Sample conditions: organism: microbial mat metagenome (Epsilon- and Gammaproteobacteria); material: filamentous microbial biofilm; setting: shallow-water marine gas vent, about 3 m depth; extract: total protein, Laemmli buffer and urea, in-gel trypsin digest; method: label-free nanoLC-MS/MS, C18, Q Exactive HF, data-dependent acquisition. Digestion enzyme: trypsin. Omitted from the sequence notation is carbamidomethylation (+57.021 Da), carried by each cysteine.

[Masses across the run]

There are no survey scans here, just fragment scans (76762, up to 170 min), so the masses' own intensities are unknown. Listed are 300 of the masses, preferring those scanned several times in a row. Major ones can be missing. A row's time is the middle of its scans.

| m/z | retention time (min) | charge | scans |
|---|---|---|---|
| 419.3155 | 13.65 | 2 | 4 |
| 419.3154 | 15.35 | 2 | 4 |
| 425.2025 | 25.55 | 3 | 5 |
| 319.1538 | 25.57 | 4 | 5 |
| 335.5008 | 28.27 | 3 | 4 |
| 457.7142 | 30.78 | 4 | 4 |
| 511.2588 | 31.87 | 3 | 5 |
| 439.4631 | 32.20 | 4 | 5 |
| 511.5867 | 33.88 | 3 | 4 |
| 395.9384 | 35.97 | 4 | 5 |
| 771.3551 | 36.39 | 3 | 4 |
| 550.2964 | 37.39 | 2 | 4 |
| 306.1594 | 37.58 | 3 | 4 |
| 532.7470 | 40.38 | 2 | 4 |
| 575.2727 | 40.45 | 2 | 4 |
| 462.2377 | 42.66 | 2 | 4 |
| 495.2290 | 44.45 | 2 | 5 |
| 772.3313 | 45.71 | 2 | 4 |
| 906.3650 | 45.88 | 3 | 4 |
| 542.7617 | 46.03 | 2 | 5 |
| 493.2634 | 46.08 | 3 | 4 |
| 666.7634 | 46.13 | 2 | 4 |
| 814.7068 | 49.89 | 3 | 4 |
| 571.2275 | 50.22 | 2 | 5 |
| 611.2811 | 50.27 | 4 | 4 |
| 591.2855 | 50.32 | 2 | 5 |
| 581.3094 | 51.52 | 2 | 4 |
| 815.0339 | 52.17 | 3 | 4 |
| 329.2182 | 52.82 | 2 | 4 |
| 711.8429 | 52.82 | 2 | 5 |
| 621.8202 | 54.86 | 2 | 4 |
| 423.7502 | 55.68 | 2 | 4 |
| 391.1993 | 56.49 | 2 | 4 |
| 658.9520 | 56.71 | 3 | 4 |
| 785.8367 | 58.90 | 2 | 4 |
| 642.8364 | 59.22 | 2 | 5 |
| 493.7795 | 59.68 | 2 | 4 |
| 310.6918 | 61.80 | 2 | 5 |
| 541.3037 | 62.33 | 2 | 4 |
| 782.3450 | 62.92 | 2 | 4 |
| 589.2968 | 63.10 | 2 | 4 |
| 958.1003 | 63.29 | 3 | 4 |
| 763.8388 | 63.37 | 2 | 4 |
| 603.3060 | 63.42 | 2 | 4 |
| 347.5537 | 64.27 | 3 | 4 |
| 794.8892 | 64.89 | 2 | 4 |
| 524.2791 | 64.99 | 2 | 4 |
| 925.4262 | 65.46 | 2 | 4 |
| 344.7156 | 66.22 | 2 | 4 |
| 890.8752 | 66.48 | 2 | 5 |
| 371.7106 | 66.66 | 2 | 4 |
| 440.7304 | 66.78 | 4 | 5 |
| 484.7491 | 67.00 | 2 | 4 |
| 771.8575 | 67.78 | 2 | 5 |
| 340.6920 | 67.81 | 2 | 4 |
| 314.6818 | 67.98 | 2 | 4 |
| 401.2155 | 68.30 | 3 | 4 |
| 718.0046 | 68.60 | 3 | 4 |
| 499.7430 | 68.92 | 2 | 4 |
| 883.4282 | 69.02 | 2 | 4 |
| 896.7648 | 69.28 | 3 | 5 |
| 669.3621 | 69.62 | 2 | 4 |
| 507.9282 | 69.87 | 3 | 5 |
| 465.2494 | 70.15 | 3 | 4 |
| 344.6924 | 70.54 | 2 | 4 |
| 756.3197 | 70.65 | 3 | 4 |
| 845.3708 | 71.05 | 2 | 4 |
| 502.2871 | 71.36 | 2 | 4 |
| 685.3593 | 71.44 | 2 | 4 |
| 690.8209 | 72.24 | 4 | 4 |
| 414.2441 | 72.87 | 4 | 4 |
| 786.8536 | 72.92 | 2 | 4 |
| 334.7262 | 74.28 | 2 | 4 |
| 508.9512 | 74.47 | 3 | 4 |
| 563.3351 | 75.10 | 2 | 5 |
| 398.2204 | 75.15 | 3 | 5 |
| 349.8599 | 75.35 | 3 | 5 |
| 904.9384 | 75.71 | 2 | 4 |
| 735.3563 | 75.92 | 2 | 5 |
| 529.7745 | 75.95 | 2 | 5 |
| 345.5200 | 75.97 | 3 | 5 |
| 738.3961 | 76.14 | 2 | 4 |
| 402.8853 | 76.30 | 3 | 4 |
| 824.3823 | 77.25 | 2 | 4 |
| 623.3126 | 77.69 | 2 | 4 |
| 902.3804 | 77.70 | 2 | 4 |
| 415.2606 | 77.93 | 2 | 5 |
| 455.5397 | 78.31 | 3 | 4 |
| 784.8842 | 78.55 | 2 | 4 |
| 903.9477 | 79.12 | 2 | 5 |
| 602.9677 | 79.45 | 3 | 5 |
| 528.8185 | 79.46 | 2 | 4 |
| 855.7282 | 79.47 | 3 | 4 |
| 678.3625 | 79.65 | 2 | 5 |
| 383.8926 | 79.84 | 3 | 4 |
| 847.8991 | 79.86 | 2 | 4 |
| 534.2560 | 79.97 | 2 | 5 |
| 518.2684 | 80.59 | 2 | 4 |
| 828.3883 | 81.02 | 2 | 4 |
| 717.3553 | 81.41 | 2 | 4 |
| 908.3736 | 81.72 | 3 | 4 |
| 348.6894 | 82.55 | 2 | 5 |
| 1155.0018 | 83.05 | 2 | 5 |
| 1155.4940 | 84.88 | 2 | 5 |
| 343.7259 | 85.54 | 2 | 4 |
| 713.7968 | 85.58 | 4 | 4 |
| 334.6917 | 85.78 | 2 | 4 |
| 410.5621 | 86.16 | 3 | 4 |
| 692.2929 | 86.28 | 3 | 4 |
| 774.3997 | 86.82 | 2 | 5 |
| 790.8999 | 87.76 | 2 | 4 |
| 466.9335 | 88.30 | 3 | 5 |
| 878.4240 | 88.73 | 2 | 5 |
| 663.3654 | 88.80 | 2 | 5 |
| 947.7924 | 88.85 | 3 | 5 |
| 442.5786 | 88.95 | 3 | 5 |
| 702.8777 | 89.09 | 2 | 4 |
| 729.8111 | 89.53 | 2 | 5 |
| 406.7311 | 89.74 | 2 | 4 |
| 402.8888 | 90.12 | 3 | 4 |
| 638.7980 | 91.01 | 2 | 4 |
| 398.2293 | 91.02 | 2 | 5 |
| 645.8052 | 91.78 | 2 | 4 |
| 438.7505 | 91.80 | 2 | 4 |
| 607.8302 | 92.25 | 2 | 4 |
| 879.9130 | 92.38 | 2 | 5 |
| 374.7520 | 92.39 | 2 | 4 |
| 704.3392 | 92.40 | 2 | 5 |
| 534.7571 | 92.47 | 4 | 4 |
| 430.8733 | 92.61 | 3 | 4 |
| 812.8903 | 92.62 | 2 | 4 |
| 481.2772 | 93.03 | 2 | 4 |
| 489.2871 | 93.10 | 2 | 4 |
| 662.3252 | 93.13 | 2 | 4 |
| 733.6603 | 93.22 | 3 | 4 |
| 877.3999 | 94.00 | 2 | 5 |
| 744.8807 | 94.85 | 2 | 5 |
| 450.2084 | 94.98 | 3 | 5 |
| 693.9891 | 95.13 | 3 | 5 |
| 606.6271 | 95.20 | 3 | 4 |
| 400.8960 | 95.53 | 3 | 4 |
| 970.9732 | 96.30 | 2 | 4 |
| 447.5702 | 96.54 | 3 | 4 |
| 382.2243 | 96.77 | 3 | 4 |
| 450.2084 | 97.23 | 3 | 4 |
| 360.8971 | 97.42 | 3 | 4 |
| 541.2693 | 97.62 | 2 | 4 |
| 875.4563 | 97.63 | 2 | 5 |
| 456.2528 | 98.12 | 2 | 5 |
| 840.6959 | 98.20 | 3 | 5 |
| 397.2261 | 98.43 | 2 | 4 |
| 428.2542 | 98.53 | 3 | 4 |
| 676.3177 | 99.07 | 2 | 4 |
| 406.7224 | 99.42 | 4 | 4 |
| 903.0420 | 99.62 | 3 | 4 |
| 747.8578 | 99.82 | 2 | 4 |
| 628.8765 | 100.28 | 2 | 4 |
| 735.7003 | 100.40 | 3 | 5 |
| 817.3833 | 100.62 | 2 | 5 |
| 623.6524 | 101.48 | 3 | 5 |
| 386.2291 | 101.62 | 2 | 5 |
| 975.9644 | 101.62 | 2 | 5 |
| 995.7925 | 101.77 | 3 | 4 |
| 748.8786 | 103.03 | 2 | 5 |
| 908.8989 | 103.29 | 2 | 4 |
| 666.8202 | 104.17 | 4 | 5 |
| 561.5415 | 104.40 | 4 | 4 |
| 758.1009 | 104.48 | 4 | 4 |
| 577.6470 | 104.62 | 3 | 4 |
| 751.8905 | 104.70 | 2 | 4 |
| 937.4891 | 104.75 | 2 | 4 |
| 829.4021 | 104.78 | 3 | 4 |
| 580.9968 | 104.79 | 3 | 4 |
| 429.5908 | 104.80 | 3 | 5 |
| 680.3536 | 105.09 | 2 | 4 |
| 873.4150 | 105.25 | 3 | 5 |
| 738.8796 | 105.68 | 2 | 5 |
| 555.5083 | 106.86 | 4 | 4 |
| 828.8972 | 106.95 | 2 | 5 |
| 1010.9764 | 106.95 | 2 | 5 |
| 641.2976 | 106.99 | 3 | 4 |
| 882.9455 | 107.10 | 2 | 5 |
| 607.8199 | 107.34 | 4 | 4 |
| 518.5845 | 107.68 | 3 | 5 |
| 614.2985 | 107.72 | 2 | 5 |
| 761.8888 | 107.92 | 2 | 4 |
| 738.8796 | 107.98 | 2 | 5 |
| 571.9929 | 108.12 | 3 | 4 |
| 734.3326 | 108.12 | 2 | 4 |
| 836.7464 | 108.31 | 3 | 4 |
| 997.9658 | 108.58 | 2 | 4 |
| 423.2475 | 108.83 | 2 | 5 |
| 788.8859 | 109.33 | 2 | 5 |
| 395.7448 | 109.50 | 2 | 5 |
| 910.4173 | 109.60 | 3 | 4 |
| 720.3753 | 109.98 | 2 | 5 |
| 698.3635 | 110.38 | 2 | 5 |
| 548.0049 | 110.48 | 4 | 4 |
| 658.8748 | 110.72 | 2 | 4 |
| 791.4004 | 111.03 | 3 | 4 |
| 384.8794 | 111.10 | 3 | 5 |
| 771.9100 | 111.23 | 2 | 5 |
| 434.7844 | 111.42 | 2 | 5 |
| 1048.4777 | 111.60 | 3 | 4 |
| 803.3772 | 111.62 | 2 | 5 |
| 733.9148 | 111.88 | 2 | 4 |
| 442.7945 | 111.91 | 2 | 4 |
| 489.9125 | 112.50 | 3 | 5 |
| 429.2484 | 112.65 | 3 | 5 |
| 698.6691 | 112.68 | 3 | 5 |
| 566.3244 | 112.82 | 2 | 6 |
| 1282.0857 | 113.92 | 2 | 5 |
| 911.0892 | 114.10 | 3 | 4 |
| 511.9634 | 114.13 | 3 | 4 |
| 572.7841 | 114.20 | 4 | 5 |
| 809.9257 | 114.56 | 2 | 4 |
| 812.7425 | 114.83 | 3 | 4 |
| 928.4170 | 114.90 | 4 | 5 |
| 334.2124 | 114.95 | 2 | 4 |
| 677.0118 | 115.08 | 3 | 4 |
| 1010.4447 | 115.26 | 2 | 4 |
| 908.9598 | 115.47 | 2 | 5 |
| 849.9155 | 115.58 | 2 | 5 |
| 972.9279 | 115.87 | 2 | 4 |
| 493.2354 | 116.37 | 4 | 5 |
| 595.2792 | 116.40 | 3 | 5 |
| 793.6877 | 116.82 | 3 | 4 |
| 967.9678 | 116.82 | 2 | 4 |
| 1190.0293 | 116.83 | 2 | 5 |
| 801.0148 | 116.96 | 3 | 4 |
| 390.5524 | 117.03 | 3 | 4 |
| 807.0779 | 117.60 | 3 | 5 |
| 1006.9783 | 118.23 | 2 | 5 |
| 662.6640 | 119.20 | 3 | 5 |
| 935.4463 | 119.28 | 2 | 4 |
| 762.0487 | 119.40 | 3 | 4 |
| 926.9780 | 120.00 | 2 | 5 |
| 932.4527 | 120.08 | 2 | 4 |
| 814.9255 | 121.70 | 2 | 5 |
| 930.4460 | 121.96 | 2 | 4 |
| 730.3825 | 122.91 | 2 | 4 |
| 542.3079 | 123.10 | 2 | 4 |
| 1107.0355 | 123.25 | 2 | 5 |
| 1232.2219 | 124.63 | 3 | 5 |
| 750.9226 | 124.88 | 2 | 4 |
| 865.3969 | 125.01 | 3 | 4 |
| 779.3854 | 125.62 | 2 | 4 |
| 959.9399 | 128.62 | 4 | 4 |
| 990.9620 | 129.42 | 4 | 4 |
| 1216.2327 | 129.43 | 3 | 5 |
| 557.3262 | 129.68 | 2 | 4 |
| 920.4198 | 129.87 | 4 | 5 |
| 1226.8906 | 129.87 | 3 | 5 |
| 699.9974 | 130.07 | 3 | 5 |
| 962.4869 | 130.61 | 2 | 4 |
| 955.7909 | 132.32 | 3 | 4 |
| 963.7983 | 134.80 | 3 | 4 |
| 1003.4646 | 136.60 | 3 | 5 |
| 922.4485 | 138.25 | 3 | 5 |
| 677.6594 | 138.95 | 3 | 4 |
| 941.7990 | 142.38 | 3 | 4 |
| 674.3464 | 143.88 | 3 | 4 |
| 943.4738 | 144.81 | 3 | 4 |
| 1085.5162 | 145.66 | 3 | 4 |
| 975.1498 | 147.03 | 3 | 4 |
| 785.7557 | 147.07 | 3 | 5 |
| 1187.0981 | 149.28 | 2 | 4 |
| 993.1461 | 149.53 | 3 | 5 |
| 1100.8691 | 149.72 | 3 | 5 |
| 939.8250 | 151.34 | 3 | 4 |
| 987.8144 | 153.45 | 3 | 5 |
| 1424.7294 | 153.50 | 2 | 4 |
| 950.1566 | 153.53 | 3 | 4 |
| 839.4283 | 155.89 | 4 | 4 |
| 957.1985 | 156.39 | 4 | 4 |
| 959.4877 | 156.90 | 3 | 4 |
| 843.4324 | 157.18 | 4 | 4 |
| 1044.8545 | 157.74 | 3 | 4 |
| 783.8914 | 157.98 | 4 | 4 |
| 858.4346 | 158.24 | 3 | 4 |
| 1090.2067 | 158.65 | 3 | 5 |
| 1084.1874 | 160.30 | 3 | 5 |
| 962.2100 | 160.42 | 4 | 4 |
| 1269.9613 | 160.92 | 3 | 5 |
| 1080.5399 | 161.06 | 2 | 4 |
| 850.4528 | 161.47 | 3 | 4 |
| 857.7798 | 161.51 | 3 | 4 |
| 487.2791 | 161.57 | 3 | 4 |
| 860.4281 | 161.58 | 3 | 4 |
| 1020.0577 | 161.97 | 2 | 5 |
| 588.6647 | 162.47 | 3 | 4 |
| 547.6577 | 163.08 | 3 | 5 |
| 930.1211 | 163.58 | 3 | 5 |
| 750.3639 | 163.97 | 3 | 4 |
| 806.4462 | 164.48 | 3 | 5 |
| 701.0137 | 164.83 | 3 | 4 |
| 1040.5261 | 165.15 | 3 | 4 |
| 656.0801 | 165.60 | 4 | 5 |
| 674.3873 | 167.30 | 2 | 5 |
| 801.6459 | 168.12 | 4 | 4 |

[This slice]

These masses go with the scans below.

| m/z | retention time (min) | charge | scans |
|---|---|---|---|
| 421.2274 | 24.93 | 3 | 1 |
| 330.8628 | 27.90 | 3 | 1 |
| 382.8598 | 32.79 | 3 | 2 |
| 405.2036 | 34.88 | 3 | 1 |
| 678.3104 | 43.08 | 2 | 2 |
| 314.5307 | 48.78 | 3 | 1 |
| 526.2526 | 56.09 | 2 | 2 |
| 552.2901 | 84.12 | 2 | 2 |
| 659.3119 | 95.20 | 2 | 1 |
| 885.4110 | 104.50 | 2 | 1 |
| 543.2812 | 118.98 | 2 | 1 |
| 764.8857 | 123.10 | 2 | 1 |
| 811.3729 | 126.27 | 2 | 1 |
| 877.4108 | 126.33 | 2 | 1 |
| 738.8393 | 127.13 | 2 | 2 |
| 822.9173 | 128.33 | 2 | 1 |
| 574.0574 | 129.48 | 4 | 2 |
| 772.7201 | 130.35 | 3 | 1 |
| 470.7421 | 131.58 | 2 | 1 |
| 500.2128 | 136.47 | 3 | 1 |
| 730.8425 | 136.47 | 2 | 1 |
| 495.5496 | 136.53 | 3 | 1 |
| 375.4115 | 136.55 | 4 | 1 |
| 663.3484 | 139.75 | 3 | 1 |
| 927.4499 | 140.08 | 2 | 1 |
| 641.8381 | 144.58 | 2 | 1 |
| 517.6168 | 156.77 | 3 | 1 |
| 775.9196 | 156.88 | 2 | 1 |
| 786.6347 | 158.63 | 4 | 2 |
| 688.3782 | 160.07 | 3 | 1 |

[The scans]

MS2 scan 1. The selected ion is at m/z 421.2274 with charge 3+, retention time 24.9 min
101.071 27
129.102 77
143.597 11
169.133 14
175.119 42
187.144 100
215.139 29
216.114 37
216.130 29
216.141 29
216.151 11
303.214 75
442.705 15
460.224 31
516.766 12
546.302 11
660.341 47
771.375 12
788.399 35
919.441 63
Interpretation: KTIMQNQDKR
Assignment confidence: 0.99
Other contenders: n/a
Ion assignments:
- 187.144: int. TI-CO
- 303.214: y2
- 919.441: y7
- 660.341: y5
- 175.119: y1
- 788.399: y6
- 460.224: y7++
- 215.139: int. TI
- 101.071: imm. Q
- 516.766: y8++
- 771.375: y6-NH3
- 546.302: y4
- 143.597: y2-NH3++

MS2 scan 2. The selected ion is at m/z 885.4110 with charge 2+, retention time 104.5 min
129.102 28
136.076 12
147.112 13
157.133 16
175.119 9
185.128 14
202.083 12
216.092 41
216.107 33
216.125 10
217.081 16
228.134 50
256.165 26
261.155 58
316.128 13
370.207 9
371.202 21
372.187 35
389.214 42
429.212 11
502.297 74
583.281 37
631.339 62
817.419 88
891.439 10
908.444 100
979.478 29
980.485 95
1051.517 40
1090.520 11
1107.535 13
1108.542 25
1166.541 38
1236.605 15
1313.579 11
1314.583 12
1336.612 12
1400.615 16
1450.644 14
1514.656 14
Interpretation: AAINSM(ox)DAYWELQNK
Assignment confidence: 0.99
Other contenders: n/a
Ion assignments:
- 980.485: y7
- 817.419: y6
- 502.297: y4
- 631.339: y5
- 261.155: y2
- 228.134: int. IN
- 389.214: y3
- 1051.517: y8
- 1166.541: y9
- 372.187: y3-NH3
- 129.102: y1-H2O
- 256.165: b3
- 371.202: y3-H2O
- 1400.615: y11
- 157.133: int. AI-CO
- 185.128: int. AI
- 1514.656: y12
- 316.128: int. WE
- 147.112: y1
- 1336.612: y11-CH4SO
- 202.083: int. NS
- 136.076: imm. Y
- 1314.583: y10 isotope
- 429.212: int. WEL
- 1313.579: y10
- 370.207: b4

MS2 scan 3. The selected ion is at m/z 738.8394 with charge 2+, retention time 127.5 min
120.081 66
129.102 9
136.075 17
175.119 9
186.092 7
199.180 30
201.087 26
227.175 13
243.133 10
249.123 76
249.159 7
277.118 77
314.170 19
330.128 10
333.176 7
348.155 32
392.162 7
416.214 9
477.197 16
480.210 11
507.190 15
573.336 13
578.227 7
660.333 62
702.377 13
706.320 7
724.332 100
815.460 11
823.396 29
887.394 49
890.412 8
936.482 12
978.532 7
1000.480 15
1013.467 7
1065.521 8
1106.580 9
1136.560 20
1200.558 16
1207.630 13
Interpretation: FEAELYPFM(ox)DAK
Assignment confidence: 0.99
Other contenders: n/a
Ion assignments:
- 724.332: y6
- 277.118: b2
- 249.123: a2
- 120.081: imm. F
- 660.333: y6-CH4SO
- 887.394: y7
- 348.155: b3
- 823.396: y7-CH4SO
- 201.087: int. EA
- 1136.560: y10-CH4SO
- 314.170: int. AEL
- 136.075: imm. Y
- 1200.558: y10
- 477.197: b4
- 1000.480: y8
- 507.190: int. PFM(ox)D
- 936.482: y8-CH4SO
- 480.210: y4
- 243.133: int. EL
- 330.128: int. EAE
- 129.102: y1-H2O
- 416.214: y4-CH4SO
- 1065.521: y9-CH4SO
- 578.227: int. PFM(ox)DA
- 706.320: y6-H2O
- 333.176: y3
- 392.162: int. PFM(ox)

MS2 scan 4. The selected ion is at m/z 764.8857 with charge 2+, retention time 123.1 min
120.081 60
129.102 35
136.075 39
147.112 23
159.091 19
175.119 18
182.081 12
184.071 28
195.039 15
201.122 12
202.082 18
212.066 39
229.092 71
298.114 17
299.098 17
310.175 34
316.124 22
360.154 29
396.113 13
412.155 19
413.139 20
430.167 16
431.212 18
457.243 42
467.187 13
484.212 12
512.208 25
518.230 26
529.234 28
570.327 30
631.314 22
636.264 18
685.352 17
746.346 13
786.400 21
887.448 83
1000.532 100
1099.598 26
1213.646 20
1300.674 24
Interpretation: NNSNVITTDIFYK
Assignment confidence: 0.99
Other contenders: n/a
Ion assignments:
- 1000.532: y8
- 887.448: y7
- 229.092: b2
- 120.081: imm. F
- 457.243: y3
- 136.075: imm. Y
- 212.066: b2-NH3
- 129.102: y1-H2O
- 310.175: y2
- 570.327: y4
- 184.071: int. NS-H2O
- 529.234: b5
- 1099.598: y9
- 512.208: b5-NH3
- 1300.674: y11
- 147.112: y1
- 316.124: b3
- 786.400: y6
- 413.139: b4-NH3
- 1213.646: y10
- 412.155: b4-H2O
- 202.082: int. NS
- 431.212: int. ITTD
- 685.352: y5
- 299.098: b3-NH3
- 298.114: b3-H2O
- 430.167: b4

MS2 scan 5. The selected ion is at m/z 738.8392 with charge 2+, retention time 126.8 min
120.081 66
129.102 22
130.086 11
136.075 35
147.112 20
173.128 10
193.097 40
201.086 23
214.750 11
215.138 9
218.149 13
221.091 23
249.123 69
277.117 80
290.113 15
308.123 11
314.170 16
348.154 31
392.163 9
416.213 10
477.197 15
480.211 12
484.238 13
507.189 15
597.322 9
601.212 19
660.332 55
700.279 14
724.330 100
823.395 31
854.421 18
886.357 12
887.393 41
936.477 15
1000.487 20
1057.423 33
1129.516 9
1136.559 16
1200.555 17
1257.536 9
The same precursor as scan 3. Recurring here: scan 3's b2, b3, b4, y4, y6, y7 and y10.
Interpretation: FEAELYPFM(ox)DAK
Assignment confidence: 0.99
Other contenders: n/a
Ion assignments:
- 724.330: y6
- 277.117: b2
- 249.123: a2
- 120.081: imm. F
- 660.332: y6-CH4SO
- 887.393: y7
- 136.075: imm. Y
- 348.154: b3
- 823.395: y7-CH4SO
- 201.086: int. EA
- 129.102: y1-H2O
- 147.112: y1
- 1200.555: y10
- 314.170: int. AEL
- 1136.559: y10-CH4SO
- 507.189: int. PFM(ox)D
- 936.477: y8-CH4SO
- 477.197: b4
- 218.149: y2
- 480.211: y4
- 130.086: y1-NH3
- 416.213: y4-CH4SO
- 392.163: int. PFM(ox)
- 1129.516: y9

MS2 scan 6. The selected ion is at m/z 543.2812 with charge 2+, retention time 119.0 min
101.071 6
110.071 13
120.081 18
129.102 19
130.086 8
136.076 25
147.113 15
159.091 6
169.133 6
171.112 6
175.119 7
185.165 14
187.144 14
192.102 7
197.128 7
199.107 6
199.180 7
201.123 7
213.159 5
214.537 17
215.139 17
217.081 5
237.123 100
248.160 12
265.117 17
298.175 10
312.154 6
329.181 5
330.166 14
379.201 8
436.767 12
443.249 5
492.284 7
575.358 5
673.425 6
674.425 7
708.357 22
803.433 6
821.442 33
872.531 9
Interpretation: TYLSELMTK
Assignment confidence: 0.99
Other contenders: n/a
Ion assignments:
- 237.123: a2
- 821.442: y7
- 136.076: imm. Y
- 708.357: y6
- 129.102: y1-H2O
- 265.117: b2
- 147.113: y1
- 330.166: int. LSE
- 248.160: y2
- 379.201: y3
- 130.086: y1-NH3
- 492.284: y4
- 201.123: int. LS
- 803.433: y7-H2O
- 312.154: int. LSE-H2O
- 217.081: int. SE
- 443.249: int. LSEL

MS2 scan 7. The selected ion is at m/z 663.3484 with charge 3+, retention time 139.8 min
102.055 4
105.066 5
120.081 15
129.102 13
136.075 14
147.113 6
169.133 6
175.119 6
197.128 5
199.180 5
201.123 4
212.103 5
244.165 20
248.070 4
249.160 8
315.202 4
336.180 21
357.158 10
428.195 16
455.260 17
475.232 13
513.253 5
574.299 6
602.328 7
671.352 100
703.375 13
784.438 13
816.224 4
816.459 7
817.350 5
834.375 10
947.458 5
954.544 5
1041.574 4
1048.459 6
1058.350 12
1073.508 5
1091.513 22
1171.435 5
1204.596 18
Interpretation: KWFEENLSGLIPVCAPK
Assignment confidence: 0.99
Other contenders: n/a
Ion assignments:
- 671.352: y6
- 1091.513: b9
- 336.180: y6++
- 244.165: y2
- 1204.596: b10
- 428.195: int. PVCA
- 120.081: imm. F
- 475.232: y4
- 129.102: y1-H2O
- 784.438: y7
- 357.158: int. PVC
- 834.375: b6
- 147.113: y1
- 574.299: y5
- 169.133: int. PV-CO
- 197.128: int. PV
- 947.458: b7
- 817.350: b6-NH3
- 954.544: y9
- 1073.508: b9-H2O
- 201.123: int. LS
- 1041.574: y10
- 315.202: y3
- 102.055: imm. E

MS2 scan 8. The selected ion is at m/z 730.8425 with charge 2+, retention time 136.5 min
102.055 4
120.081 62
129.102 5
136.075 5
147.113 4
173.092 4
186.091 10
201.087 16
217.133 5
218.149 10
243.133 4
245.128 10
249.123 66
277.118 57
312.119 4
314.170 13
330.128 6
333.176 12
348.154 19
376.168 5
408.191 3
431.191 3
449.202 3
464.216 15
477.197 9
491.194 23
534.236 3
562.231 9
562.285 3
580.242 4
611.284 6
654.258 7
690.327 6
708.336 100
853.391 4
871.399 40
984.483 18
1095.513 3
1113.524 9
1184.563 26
Compared with scan 5, this peptide measures about 15.99 Da lighter. Recurring here: scan 5's b2, b3, b4, y1 and y2. Moved by the same mass: scan 5's y4 to 464.216, y6 to 708.336, y7 to 871.399, y9 to 1113.524, y10 to 1184.563.
Interpretation: FEAELYPFMDAK
Assignment confidence: 0.99
Other contenders: n/a
Ion assignments:
- 708.336: y6
- 249.123: a2
- 120.081: imm. F
- 277.118: b2
- 871.399: y7
- 1184.563: y10
- 491.194: int. PFMD
- 348.154: b3
- 984.483: y8
- 201.087: int. EA
- 464.216: y4
- 314.170: int. AEL
- 333.176: y3
- 218.149: y2
- 245.128: int. PF
- 477.197: b4
- 562.231: int. PFMDA
- 1113.524: y9
- 330.128: int. EAE
- 611.284: y5
- 690.327: y6-H2O
- 217.133: int. PF-CO
- 376.168: int. PFM
- 136.075: imm. Y
- 129.102: y1-H2O
- 102.055: imm. E
- 173.092: int. EA-CO
- 243.133: int. EL
- 853.391: y7-H2O
- 312.119: int. EAE-H2O
- 147.113: y1
- 1095.513: y9-H2O
- 408.191: int. YPF
- 449.202: a4

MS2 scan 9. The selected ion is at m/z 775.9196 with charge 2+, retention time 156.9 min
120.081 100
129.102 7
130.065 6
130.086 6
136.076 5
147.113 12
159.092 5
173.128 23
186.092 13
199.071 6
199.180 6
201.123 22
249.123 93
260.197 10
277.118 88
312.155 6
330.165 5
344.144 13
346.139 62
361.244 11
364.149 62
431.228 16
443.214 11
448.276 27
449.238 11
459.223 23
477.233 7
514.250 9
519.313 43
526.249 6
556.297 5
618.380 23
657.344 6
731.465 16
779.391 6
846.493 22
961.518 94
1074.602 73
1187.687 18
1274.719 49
Interpretation: FESLIDDLVASTIK
Assignment confidence: 0.99
Other contenders: n/a
Ion assignments:
- 120.081: imm. F
- 961.518: y9
- 249.123: a2
- 277.118: b2
- 1074.602: y10
- 346.139: b3-H2O
- 364.149: b3
- 1274.719: y12
- 519.313: y5
- 448.276: y4
- 618.380: y6
- 459.223: b4-H2O
- 173.128: int. SL-CO
- 201.123: int. SL
- 846.493: y8
- 1187.687: y11
- 731.465: y7
- 344.144: int. IDD
- 147.113: y1
- 361.244: y3
- 443.214: int. DDLV
- 449.238: a4
- 260.197: y2
- 477.233: b4
- 129.102: y1-H2O
- 130.086: y1-NH3
- 312.155: int. ESL-H2O
- 330.165: int. ESL

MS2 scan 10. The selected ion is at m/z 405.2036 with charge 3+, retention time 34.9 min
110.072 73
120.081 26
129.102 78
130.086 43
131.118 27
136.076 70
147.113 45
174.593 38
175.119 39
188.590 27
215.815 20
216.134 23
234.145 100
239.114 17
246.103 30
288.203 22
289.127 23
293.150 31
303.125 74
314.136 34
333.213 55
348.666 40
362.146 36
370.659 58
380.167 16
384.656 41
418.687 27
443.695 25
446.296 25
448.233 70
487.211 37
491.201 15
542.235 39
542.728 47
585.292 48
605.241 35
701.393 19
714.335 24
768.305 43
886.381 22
Interpretation: HTHDNYIVSK
Assignment confidence: 0.99
Other contenders: n/a
Ion assignments:
- 234.145: y2
- 129.102: y1-H2O
- 303.125: b5++
- 110.072: imm. H
- 136.076: imm. Y
- 333.213: y3
- 147.113: y1
- 768.305: b6
- 130.086: y1-NH3
- 384.656: b6++
- 605.241: b5
- 246.103: b4++
- 188.590: b3++
- 446.296: y4
- 216.134: y2-H2O
- 239.114: b2
- 491.201: b4
Further peaks fit a co-eluting peptide: IQSGDEHCLR (3+), giving y1 175.119, y2 288.203, y3 448.233, y4 585.292, y5 714.335, y7 886.381

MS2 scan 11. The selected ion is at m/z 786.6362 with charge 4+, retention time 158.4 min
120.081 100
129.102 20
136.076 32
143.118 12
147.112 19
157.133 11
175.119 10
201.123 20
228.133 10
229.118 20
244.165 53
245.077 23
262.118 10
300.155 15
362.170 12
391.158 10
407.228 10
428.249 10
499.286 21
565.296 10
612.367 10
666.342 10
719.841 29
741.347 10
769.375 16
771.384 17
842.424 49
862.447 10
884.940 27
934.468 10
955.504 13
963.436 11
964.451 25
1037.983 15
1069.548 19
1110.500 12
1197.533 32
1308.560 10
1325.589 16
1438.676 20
Interpretation: DEVKDLAALNFGADFVLQSFCHTSAYPK
Assignment confidence: 0.99
Other contenders: n/a
Ion assignments:
- 120.081: imm. F
- 244.165: y2
- 842.424: b8
- 1197.533: y10
- 136.076: imm. Y
- 719.841: y12++
- 964.451: y17++
- 245.077: b2
- 129.102: y1-H2O
- 1438.676: y12
- 229.118: int. EV
- 201.123: int. EV-CO
- 147.112: y1
- 1069.548: b10
- 771.384: b7
- 1325.589: y11
- 769.375: y13++
- 300.155: int. DLA
- 1037.983: y18++
- 955.504: b9
- 1110.500: y9
- 362.170: int. DFV
- 963.436: y8
- 428.249: int. KDLA
- 228.133: int. LN
- 565.296: y5
- 407.228: y3
- 666.342: y6
- 262.118: int. NF
- 391.158: int. FGAD
- 1308.560: y11-NH3

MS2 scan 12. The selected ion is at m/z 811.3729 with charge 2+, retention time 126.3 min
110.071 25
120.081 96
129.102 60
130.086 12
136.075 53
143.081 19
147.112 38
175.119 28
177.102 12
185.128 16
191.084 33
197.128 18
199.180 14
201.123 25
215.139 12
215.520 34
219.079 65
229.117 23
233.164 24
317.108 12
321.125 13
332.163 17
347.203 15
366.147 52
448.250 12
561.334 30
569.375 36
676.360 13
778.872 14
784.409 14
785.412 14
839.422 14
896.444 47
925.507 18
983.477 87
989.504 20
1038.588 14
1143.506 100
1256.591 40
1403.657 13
Interpretation: SMFLCSGYDLTTAR
Assignment confidence: 0.99
Other contenders: n/a
Ion assignments:
- 1143.506: y10
- 120.081: imm. F
- 983.477: y9
- 219.079: b2
- 136.075: imm. Y
- 366.147: b3
- 896.444: y8
- 1256.591: y11
- 191.084: a2
- 561.334: y5
- 175.119: y1
- 201.123: int. DL-CO
- 229.117: int. DL
- 197.128: int. LT-H2O
- 347.203: y3
- 839.422: y7
- 1403.657: y12
- 676.360: y6
- 215.139: int. LT
- 448.250: y4

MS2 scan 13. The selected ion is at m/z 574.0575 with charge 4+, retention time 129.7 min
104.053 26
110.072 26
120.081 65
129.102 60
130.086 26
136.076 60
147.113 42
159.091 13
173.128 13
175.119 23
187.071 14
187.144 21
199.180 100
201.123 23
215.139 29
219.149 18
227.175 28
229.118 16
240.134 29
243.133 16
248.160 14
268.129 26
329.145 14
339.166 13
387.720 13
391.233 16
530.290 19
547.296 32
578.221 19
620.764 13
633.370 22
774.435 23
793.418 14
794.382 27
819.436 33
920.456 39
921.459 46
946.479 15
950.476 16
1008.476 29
Interpretation: YFRPTEVDLLLGDPTKAETK
Assignment confidence: 0.90
Other contenders: n/a
Ion assignments:
- 120.081: imm. F
- 129.102: y1-H2O
- 136.076: imm. Y
- 147.113: y1
- 1008.476: b8
- 794.382: b6
- 130.086: y1-NH3
- 774.435: y7
- 530.290: y10++
- 946.479: y9
- 248.160: y2
- 387.720: y7++

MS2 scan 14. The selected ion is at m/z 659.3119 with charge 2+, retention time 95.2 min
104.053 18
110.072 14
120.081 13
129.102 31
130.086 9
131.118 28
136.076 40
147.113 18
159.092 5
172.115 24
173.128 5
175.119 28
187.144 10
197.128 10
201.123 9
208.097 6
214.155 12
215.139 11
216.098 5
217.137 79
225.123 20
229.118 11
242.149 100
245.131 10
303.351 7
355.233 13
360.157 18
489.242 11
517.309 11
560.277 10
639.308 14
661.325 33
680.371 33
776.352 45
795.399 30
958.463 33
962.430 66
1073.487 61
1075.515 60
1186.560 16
Interpretation: MLDYDYTIQR
Assignment confidence: 0.99
Other contenders: n/a
Ion assignments:
- 217.137: a2
- 1073.487: y8
- 136.076: imm. Y
- 958.463: y7
- 680.371: y5
- 795.399: y6
- 175.119: y1
- 104.053: imm. M
- 360.157: b3
- 1186.560: y9
- 517.309: y4
- 245.131: b2
Further peaks fit a co-eluting peptide: LQIWDTAGQER (2+), giving b2 242.149, b3 355.233, y4 489.242, y5 560.277, y6 661.325, y7 776.352, y8 962.430, y9 1075.515

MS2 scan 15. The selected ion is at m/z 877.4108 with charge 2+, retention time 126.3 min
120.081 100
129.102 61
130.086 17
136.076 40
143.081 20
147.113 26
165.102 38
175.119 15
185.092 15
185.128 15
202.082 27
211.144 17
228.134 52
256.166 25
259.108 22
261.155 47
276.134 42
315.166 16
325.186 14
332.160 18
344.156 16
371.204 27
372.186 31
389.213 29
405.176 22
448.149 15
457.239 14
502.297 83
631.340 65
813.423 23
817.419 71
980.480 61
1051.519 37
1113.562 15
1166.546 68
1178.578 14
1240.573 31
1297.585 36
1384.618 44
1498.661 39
Relative to scan 2, this peptide measures about 16.00 Da lighter. The peaks in common include scan 2's y2, y3, y4, y5, y6, y7, y8 and y9. Moved by the same mass: that scan's y10 to 1297.585, y11 to 1384.618, y12 to 1498.661.
Interpretation: AAINSMDAYWELQNK
Assignment confidence: 0.99
Other contenders: n/a
Ion assignments:
- 502.297: y4
- 817.419: y6
- 1166.546: y9
- 631.340: y5
- 129.102: y1-H2O
- 980.480: y7
- 228.134: int. IN
- 261.155: y2
- 1384.618: y11
- 136.076: imm. Y
- 1498.661: y12
- 1051.519: y8
- 1297.585: y10
- 372.186: y3-NH3
- 389.213: y3
- 202.082: int. NS
- 371.204: y3-H2O
- 147.113: y1
- 256.166: b3
- 143.081: b2
- 130.086: y1-NH3
- 315.166: int. INS
- 185.128: int. AI
- 448.149: int. NSMD
- 457.239: b5

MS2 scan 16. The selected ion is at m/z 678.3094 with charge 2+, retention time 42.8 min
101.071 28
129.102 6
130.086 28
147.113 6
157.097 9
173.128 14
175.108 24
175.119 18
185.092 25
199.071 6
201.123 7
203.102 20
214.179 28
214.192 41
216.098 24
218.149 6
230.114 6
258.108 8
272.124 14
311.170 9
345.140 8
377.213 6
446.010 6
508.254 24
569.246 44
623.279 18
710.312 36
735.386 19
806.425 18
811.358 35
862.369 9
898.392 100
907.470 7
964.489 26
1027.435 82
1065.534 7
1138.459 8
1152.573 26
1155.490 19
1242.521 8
Interpretation: LSQESTSD(me)MTSR
Assignment confidence: 0.35
Other contenders: LSQESTSDMTSR(me) - 0.25
Ion assignments (first sequence):
- 898.392: y8
- 1027.435: y9
- 569.246: y10-H2O++
- 710.312: y6
- 811.358: y7
- 101.071: imm. Q
- 216.098: int. SQ
- 1155.490: y10
- 175.119: y1
- 623.279: y5
- 173.128: a2
- 311.170: b3-H2O
- 862.369: b8
- 1242.521: y11
- 345.140: int. SQE
- 258.108: int. QE
- 1138.459: y10-NH3
- 201.123: b2
- 230.114: int. QE-CO

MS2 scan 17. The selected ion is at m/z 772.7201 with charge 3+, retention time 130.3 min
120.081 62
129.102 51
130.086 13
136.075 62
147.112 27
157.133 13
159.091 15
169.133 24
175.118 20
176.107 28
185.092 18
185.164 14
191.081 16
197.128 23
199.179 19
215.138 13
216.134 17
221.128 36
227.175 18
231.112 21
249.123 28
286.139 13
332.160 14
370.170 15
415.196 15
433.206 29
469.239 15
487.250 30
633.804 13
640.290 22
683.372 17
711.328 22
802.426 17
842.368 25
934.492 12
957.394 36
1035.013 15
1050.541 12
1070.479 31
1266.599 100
Interpretation: FTTIVGDSKVPVLDMASNYEK picked at isotope +2
Assignment confidence: 0.90
Other contenders: n/a
Ion assignments:
- 1266.599: y11
- 120.081: imm. F
- 136.075: imm. Y
- 129.102: y1-H2O
- 221.128: a2
- 957.394: y8
- 1070.479: y9
- 249.123: b2
- 147.112: y1
- 842.368: y7
- 169.133: int. VP-CO
- 197.128: int. VP
- 640.290: y5
- 711.328: y6
- 231.112: b2-H2O
- 216.134: int. SK
- 802.426: b15++
- 332.160: b3-H2O
- 215.138: int. TI
- 130.086: y1-NH3
- 633.804: y11++

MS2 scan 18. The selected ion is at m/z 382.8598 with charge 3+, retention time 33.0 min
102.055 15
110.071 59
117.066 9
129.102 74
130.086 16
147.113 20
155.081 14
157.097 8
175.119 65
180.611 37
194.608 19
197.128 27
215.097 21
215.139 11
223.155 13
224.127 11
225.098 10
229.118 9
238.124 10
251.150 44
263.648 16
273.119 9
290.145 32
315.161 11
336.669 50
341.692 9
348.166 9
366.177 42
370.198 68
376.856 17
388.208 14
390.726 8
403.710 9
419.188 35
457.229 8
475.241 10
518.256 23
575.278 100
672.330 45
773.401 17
Interpretation: HLHSPGVEDR
Assignment confidence: 0.99
Other contenders: n/a
Ion assignments:
- 575.278: y5
- 129.102: int. GV-CO
- 370.198: b3-H2O
- 175.119: y1
- 110.071: imm. H
- 336.669: y6++
- 672.330: y6
- 251.150: b2
- 419.188: y3
- 290.145: y2
- 518.256: y4
- 194.608: b3++
- 376.856: prec-H2O+++
- 102.055: imm. E
- 388.208: b3
- 155.081: int. PG
- 223.155: a2
- 315.161: b6++
- 238.124: b4++
- 475.241: b4
- 225.098: int. HS
- 273.119: y2-NH3
- 229.118: b4-H2O++
- 157.097: int. GV
- 457.229: b4-H2O

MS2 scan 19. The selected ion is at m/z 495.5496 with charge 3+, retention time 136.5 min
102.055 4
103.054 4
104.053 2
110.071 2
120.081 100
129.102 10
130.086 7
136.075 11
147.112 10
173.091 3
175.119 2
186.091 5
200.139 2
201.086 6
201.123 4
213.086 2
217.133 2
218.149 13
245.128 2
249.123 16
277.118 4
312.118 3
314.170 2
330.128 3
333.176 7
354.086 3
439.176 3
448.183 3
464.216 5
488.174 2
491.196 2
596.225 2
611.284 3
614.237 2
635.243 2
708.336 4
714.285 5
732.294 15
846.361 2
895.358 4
Against scan 8, this peptide measures about 23.96 Da heavier. Recurring here: that scan's b2, y1 and y2. Moved by the same mass: scan 8's y4 to 488.174, y5 to 635.243, y6 to 732.294, y7 to 895.358.
Interpretation: FEAELYPFMDAK plus an aluminium ion in place of three protons (+23.958 Da), site not determined
Assignment confidence: 0.90
Other contenders: n/a
Ion assignments:
- 120.081: imm. F
- 249.123: a2
- 732.294: y6
- 218.149: y2
- 136.075: imm. Y
- 129.102: y1-H2O
- 147.112: y1
- 130.086: y1-NH3
- 201.086: int. EA
- 714.285: y6-H2O
- 201.123: y2-NH3
- 102.055: imm. E
- 277.118: b2
- 895.358: y7
- 330.128: int. EAE
- 448.183: y7++
- 439.176: y7-H2O++
- 312.118: int. EAE-H2O
- 173.091: int. EA-CO
- 488.174: y4
- 314.170: int. AEL
- 217.133: int. PF-CO
- 104.053: imm. M
- 245.128: int. PF
- 200.139: y2-H2O
- 635.243: y5

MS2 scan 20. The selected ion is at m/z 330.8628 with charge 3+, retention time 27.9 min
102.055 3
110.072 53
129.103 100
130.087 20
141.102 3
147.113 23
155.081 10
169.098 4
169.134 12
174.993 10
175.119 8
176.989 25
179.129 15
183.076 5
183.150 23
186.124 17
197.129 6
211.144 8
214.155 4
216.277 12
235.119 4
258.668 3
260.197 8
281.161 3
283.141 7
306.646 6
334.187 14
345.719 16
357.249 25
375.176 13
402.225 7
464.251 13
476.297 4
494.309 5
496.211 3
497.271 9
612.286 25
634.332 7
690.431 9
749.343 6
Interpretation: DGKPVHPIK
Assignment confidence: 0.99
Other contenders: n/a
Ion assignments:
- 129.103: y1-H2O
- 110.072: imm. H
- 357.249: y3
- 147.113: y1
- 130.087: y1-NH3
- 345.719: y6++
- 179.129: y3++
- 334.187: int. PVH
- 690.431: y6
- 497.271: b5
- 260.197: y2
- 634.332: b6
- 283.141: b3-H2O
- 494.309: y4
- 476.297: y4-H2O

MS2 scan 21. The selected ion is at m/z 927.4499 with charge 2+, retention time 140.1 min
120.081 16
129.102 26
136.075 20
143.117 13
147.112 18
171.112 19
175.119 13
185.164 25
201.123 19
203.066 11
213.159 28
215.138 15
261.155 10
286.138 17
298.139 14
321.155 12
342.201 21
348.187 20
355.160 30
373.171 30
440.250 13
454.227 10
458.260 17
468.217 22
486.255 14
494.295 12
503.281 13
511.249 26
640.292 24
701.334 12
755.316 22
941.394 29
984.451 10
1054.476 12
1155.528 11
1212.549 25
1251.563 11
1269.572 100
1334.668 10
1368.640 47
Interpretation: GLDSLVGGTIWDEYSNK
Assignment confidence: 0.99
Other contenders: n/a
Ion assignments:
- 1269.572: y11
- 1368.640: y12
- 355.160: b4-H2O
- 373.171: b4
- 941.394: y7
- 213.159: int. LV
- 511.249: y4
- 129.102: y1-H2O
- 1212.549: y10
- 185.164: int. LV-CO
- 640.292: y5
- 755.316: y6
- 348.187: y3
- 136.075: imm. Y
- 171.112: b2
- 201.123: int. SL
- 147.112: y1
- 458.260: a5
- 286.138: b3
- 215.138: int. TI
- 486.255: b5
- 143.117: a2
- 1054.476: y8
- 1251.563: y11-H2O
- 1155.528: y9
- 203.066: int. DS
- 261.155: y2

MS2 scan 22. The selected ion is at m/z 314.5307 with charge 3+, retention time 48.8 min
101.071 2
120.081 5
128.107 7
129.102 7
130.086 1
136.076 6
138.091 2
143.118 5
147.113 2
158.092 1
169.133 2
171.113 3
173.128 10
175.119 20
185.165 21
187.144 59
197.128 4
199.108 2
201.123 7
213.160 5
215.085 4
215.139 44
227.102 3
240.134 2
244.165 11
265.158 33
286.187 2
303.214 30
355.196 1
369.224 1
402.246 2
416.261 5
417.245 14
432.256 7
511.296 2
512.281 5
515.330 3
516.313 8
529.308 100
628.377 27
Interpretation: VTLVPEKR
Assignment confidence: 0.99
Other contenders: n/a
Ion assignments:
- 529.308: y4
- 187.144: int. TL-CO
- 215.139: int. TL
- 265.158: y4++
- 303.214: y2
- 628.377: y5
- 185.165: int. LV-CO
- 175.119: y1
- 173.128: a2
- 201.123: b2
- 432.256: y3
- 512.281: y4-NH3
- 213.160: int. LV
- 197.128: int. VP
- 227.102: int. PE
- 511.296: y4-H2O
- 286.187: y2-NH3
- 169.133: int. VP-CO
- 199.108: int. PE-CO
- 158.092: y1-NH3
- 355.196: int. PEK

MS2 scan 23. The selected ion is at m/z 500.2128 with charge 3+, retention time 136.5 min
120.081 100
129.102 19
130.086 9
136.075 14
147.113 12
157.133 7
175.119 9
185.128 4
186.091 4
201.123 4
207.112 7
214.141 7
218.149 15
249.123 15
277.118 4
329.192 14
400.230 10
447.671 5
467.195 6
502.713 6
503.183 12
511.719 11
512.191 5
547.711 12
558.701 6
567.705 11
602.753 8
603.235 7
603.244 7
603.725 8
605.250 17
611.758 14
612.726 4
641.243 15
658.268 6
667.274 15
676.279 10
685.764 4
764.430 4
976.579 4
Interpretation: FEAELYPFMDAK + a calcium ion in place of two protons (+37.947 Da) (site open)
Assignment confidence: 0.40
Other contenders: n/a
Ion assignments:
- 120.081: imm. F
- 129.102: y1-H2O
- 218.149: y2
- 249.123: a2
- 667.274: y11-H2O++
- 611.758: y10++
- 136.075: imm. Y
- 147.113: y1
- 511.719: y8++
- 676.279: y11++
- 130.086: y1-NH3
- 602.753: y10-H2O++
- 603.244: y10-NH3++
- 502.713: y8-H2O++
- 277.118: b2
- 201.123: y2-NH3

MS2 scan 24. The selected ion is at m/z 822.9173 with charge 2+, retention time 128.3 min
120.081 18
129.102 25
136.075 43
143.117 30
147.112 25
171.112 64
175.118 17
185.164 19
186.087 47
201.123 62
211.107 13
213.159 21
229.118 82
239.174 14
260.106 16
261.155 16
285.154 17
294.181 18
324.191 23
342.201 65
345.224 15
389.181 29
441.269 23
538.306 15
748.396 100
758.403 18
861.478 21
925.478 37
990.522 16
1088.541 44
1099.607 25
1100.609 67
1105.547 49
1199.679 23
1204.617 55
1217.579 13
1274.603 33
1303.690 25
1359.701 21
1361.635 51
Interpretation: VALSGEYTTNAMLFK
Assignment confidence: 0.99
Other contenders: n/a
Ion assignments:
- 171.112: b2
- 1361.635: y12
- 1088.541: y9
- 136.075: imm. Y
- 925.478: y8
- 1274.603: y11
- 143.117: a2
- 147.112: y1
- 129.102: y1-H2O
- 294.181: y2
- 120.081: imm. F
- 538.306: y4
- 1217.579: y10

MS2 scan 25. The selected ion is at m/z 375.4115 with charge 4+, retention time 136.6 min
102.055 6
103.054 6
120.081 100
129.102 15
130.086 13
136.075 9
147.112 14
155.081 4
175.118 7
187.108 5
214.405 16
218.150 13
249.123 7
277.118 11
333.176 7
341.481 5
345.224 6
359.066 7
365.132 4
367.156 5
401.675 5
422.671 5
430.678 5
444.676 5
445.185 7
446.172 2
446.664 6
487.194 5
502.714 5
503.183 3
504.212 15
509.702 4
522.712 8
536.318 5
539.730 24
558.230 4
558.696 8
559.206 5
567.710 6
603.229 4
Interpretation: FEAELYPFMDAK with a calcium ion in place of two protons (+37.947 Da); the site is not settled
Assignment confidence: 0.40
Other contenders: n/a
Ion assignments:
- 120.081: imm. F
- 129.102: y1-H2O
- 147.112: y1
- 130.086: y1-NH3
- 218.150: y2
- 277.118: b2
- 136.075: imm. Y
- 249.123: a2
- 446.664: y7-NH3++
- 102.055: imm. E
- 502.714: y8-H2O++
- 365.132: y6-NH3++
- 446.172: y7-H2O++

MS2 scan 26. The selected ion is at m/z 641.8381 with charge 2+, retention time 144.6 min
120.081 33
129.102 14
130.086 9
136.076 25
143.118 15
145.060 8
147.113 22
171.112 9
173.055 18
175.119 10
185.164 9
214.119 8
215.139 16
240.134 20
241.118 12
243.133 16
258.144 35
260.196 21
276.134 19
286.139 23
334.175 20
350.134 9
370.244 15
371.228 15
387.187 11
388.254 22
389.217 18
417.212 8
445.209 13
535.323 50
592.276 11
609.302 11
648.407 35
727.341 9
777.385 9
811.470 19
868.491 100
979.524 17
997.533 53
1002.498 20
Interpretation: DGIEGIEFFKK
Assignment confidence: 0.90
Other contenders: n/a
Ion assignments:
- 868.491: y7
- 997.533: y8
- 258.144: a3
- 120.081: imm. F
- 286.139: b3
- 147.113: y1
- 811.470: y6
- 173.055: b2
- 979.524: y8-H2O
- 215.139: int. IE-CO
- 243.133: int. IE
- 143.118: int. GI-CO
- 129.102: y1-H2O
- 130.086: y1-NH3
- 171.112: int. GI
- 145.060: a2

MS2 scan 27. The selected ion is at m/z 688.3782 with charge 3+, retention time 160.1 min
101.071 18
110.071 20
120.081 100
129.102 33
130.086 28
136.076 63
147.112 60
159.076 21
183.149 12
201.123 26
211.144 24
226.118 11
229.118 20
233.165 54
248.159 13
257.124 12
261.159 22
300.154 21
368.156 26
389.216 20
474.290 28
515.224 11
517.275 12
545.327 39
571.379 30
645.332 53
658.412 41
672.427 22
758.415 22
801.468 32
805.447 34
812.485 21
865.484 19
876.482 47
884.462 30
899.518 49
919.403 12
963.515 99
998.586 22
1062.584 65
Interpretation: FLQGAGAIGSVVSAM(ox)IADLVK
Assignment confidence: 0.99
Other contenders: n/a
Ion assignments:
- 120.081: imm. F
- 963.515: y9
- 1062.584: y10
- 147.112: y1
- 233.165: a2
- 645.332: b7
- 899.518: y9-CH4SO
- 876.482: y8
- 658.412: y6
- 545.327: y5
- 805.447: y7
- 129.102: y1-H2O
- 884.462: b10-H2O
- 474.290: y4
- 130.086: y1-NH3
- 201.123: int. DL-CO
- 998.586: y10-CH4SO
- 758.415: b8
- 261.159: b2
- 812.485: y8-CH4SO
- 300.154: int. IAD
- 159.076: int. SA
- 229.118: int. DL
- 389.216: b3
- 101.071: imm. Q
- 257.124: int. QGA
- 517.275: b5

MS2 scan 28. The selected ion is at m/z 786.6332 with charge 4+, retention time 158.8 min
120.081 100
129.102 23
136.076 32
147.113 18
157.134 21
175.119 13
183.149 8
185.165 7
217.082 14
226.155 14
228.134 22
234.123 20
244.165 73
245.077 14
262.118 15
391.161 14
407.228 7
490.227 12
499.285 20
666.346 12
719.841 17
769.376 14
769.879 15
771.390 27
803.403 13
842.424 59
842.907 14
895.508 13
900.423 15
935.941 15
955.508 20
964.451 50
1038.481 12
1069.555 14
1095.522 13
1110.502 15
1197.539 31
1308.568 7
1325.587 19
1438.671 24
The same precursor as scan 11 and at about the same time. The peaks in common include that scan's y6, y9, y10, y11, y12, y12++, y13++ and y17++.
Interpretation: DEVKDLAALNFGADFVLQSFCHTSAYPK
Assignment confidence: 0.99
Other contenders: n/a
Ion assignments:
- 120.081: imm. F
- 244.165: y2
- 842.424: b8
- 964.451: y17++
- 136.076: imm. Y
- 1197.539: y10
- 771.390: b7
- 1438.671: y12
- 129.102: y1-H2O
- 228.134: int. LN
- 955.508: b9
- 234.123: int. NF-CO
- 1325.587: y11
- 147.113: y1
- 719.841: y12++
- 262.118: int. NF
- 769.879: y13++ isotope
- 935.941: y16++
- 1110.502: y9
- 900.423: y15++
- 391.161: int. FGAD
- 226.155: y2-H2O
- 769.376: y13++
- 1069.555: b10
- 842.907: y14++
- 245.077: b2
- 217.082: a2
- 803.403: y7
- 666.346: y6
- 407.228: y3
- 1308.568: y11-NH3

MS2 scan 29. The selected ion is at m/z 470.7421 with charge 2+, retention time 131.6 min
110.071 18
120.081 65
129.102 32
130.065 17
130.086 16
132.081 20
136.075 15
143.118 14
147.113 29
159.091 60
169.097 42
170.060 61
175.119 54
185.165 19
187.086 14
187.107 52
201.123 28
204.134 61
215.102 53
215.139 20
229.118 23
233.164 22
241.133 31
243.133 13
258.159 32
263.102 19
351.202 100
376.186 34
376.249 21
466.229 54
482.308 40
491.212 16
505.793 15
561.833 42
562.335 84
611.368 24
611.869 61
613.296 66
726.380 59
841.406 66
Interpretation: VDVEFFGK
Assignment confidence: 0.60
Other contenders: VN(deam)LFDFGK - 0.25
Ion assignments (first sequence):
- 351.202: y3
- 841.406: y7
- 120.081: imm. F
- 204.134: y2
- 726.380: y6
- 215.102: b2
- 187.107: a2
- 376.186: int. VEF
- 129.102: y1-H2O
- 147.113: y1
- 130.086: y1-NH3
- 491.212: int. DVEF

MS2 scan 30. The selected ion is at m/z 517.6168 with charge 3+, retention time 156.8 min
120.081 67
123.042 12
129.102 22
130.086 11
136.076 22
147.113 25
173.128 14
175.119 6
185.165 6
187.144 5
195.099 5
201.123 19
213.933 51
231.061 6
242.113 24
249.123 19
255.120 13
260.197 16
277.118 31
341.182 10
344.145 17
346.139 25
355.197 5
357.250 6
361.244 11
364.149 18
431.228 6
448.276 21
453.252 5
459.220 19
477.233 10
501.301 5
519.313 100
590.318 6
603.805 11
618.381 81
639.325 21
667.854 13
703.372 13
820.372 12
The same neutral mass as scan 9, in a different charge state and at about the same time. Recurring here: scan 9's b3, b4, y1, y2, y3, y4, y5 and y6.
Interpretation: FESLIDDLVASTIK
Assignment confidence: 0.99
Other contenders: n/a
Ion assignments:
- 519.313: y5
- 618.381: y6
- 120.081: imm. F
- 277.118: b2
- 147.113: y1
- 346.139: b3-H2O
- 129.102: y1-H2O
- 448.276: y4
- 459.220: b4-H2O
- 249.123: a2
- 201.123: int. SL
- 364.149: b3
- 344.145: int. IDD
- 260.197: y2
- 173.128: int. SL-CO
- 820.372: b7
- 361.244: y3
- 130.086: y1-NH3
- 477.233: b4
- 231.061: int. DD
- 590.318: b5
- 501.301: y5-H2O

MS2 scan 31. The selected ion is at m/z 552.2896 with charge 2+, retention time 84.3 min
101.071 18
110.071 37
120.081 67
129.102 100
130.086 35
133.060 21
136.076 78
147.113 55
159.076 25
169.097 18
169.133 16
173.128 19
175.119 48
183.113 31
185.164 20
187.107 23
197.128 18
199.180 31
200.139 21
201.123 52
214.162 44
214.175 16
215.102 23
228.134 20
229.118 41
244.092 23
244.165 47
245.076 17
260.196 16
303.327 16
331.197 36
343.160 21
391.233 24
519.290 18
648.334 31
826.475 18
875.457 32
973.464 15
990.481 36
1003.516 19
Interpretation: IDNLEQFPK
Assignment confidence: 0.99
Other contenders: n/a
Ion assignments:
- 129.102: y1-H2O
- 120.081: imm. F
- 147.113: y1
- 201.123: a2
- 244.165: y2
- 229.118: b2
- 990.481: y8
- 130.086: y1-NH3
- 875.457: y7
- 648.334: y5
- 391.233: y3
- 343.160: b3
- 519.290: y4
- 101.071: imm. Q
- 973.464: y8-NH3

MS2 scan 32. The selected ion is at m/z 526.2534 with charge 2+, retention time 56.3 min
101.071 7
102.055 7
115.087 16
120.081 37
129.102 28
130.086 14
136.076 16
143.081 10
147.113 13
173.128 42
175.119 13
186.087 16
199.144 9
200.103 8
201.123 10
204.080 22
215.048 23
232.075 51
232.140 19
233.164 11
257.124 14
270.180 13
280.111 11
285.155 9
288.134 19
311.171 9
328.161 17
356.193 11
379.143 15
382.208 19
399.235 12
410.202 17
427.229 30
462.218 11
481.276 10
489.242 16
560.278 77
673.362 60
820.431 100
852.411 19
Interpretation: ACFIAQEGR
Assignment confidence: 0.99
Other contenders: n/a
Ion assignments:
- 820.431: y7
- 560.278: y5
- 673.362: y6
- 232.075: b2
- 120.081: imm. F
- 204.080: a2
- 232.140: y2
- 489.242: y4
- 379.143: b3
- 175.119: y1
- 200.103: int. AQ
- 101.071: imm. Q
- 102.055: imm. E

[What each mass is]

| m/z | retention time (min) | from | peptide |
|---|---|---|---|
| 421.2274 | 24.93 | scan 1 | KTIMQNQDKR |
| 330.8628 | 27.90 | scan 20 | DGKPVHPIK |
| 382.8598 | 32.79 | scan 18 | HLHSPGVEDR |
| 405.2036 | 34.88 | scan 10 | HTHDNYIVSK |
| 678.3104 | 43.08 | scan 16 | LSQESTSD(me)MTSR (only a guess) |
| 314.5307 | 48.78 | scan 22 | VTLVPEKR |
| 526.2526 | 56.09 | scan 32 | ACFIAQEGR |
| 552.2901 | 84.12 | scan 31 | IDNLEQFPK |
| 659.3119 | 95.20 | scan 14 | MLDYDYTIQR |
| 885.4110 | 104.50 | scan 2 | AAINSM(ox)DAYWELQNK |
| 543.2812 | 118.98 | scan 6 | TYLSELMTK |
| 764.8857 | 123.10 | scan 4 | NNSNVITTDIFYK |
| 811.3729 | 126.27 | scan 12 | SMFLCSGYDLTTAR |
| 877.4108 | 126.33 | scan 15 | AAINSMDAYWELQNK |
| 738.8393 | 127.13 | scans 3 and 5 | FEAELYPFM(ox)DAK |
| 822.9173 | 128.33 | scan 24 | VALSGEYTTNAMLFK |
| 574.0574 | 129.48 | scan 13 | YFRPTEVDLLLGDPTKAETK |
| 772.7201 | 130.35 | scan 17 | FTTIVGDSKVPVLDMASNYEK picked at isotope +2 |
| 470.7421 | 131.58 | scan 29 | VDVEFFGK (uncertain) |
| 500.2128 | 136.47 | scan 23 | FEAELYPFMDAK, carrying a calcium ion in place of two protons (+37.947 Da) at an undetermined site (only a guess) |
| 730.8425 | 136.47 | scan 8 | FEAELYPFMDAK |
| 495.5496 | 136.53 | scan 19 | FEAELYPFMDAK with an aluminium ion in place of three protons (+23.958 Da) (unlocalised) |
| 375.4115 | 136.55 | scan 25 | FEAELYPFMDAK, carrying a calcium ion in place of two protons (+37.947 Da) at an undetermined site (only a guess) |
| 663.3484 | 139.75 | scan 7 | KWFEENLSGLIPVCAPK |
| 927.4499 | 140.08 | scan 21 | GLDSLVGGTIWDEYSNK |
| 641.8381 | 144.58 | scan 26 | DGIEGIEFFKK |
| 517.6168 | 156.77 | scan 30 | FESLIDDLVASTIK |
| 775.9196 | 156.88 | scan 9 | FESLIDDLVASTIK |
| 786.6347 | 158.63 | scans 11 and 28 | DEVKDLAALNFGADFVLQSFCHTSAYPK |
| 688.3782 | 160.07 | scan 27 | FLQGAGAIGSVVSAM(ox)IADLVK |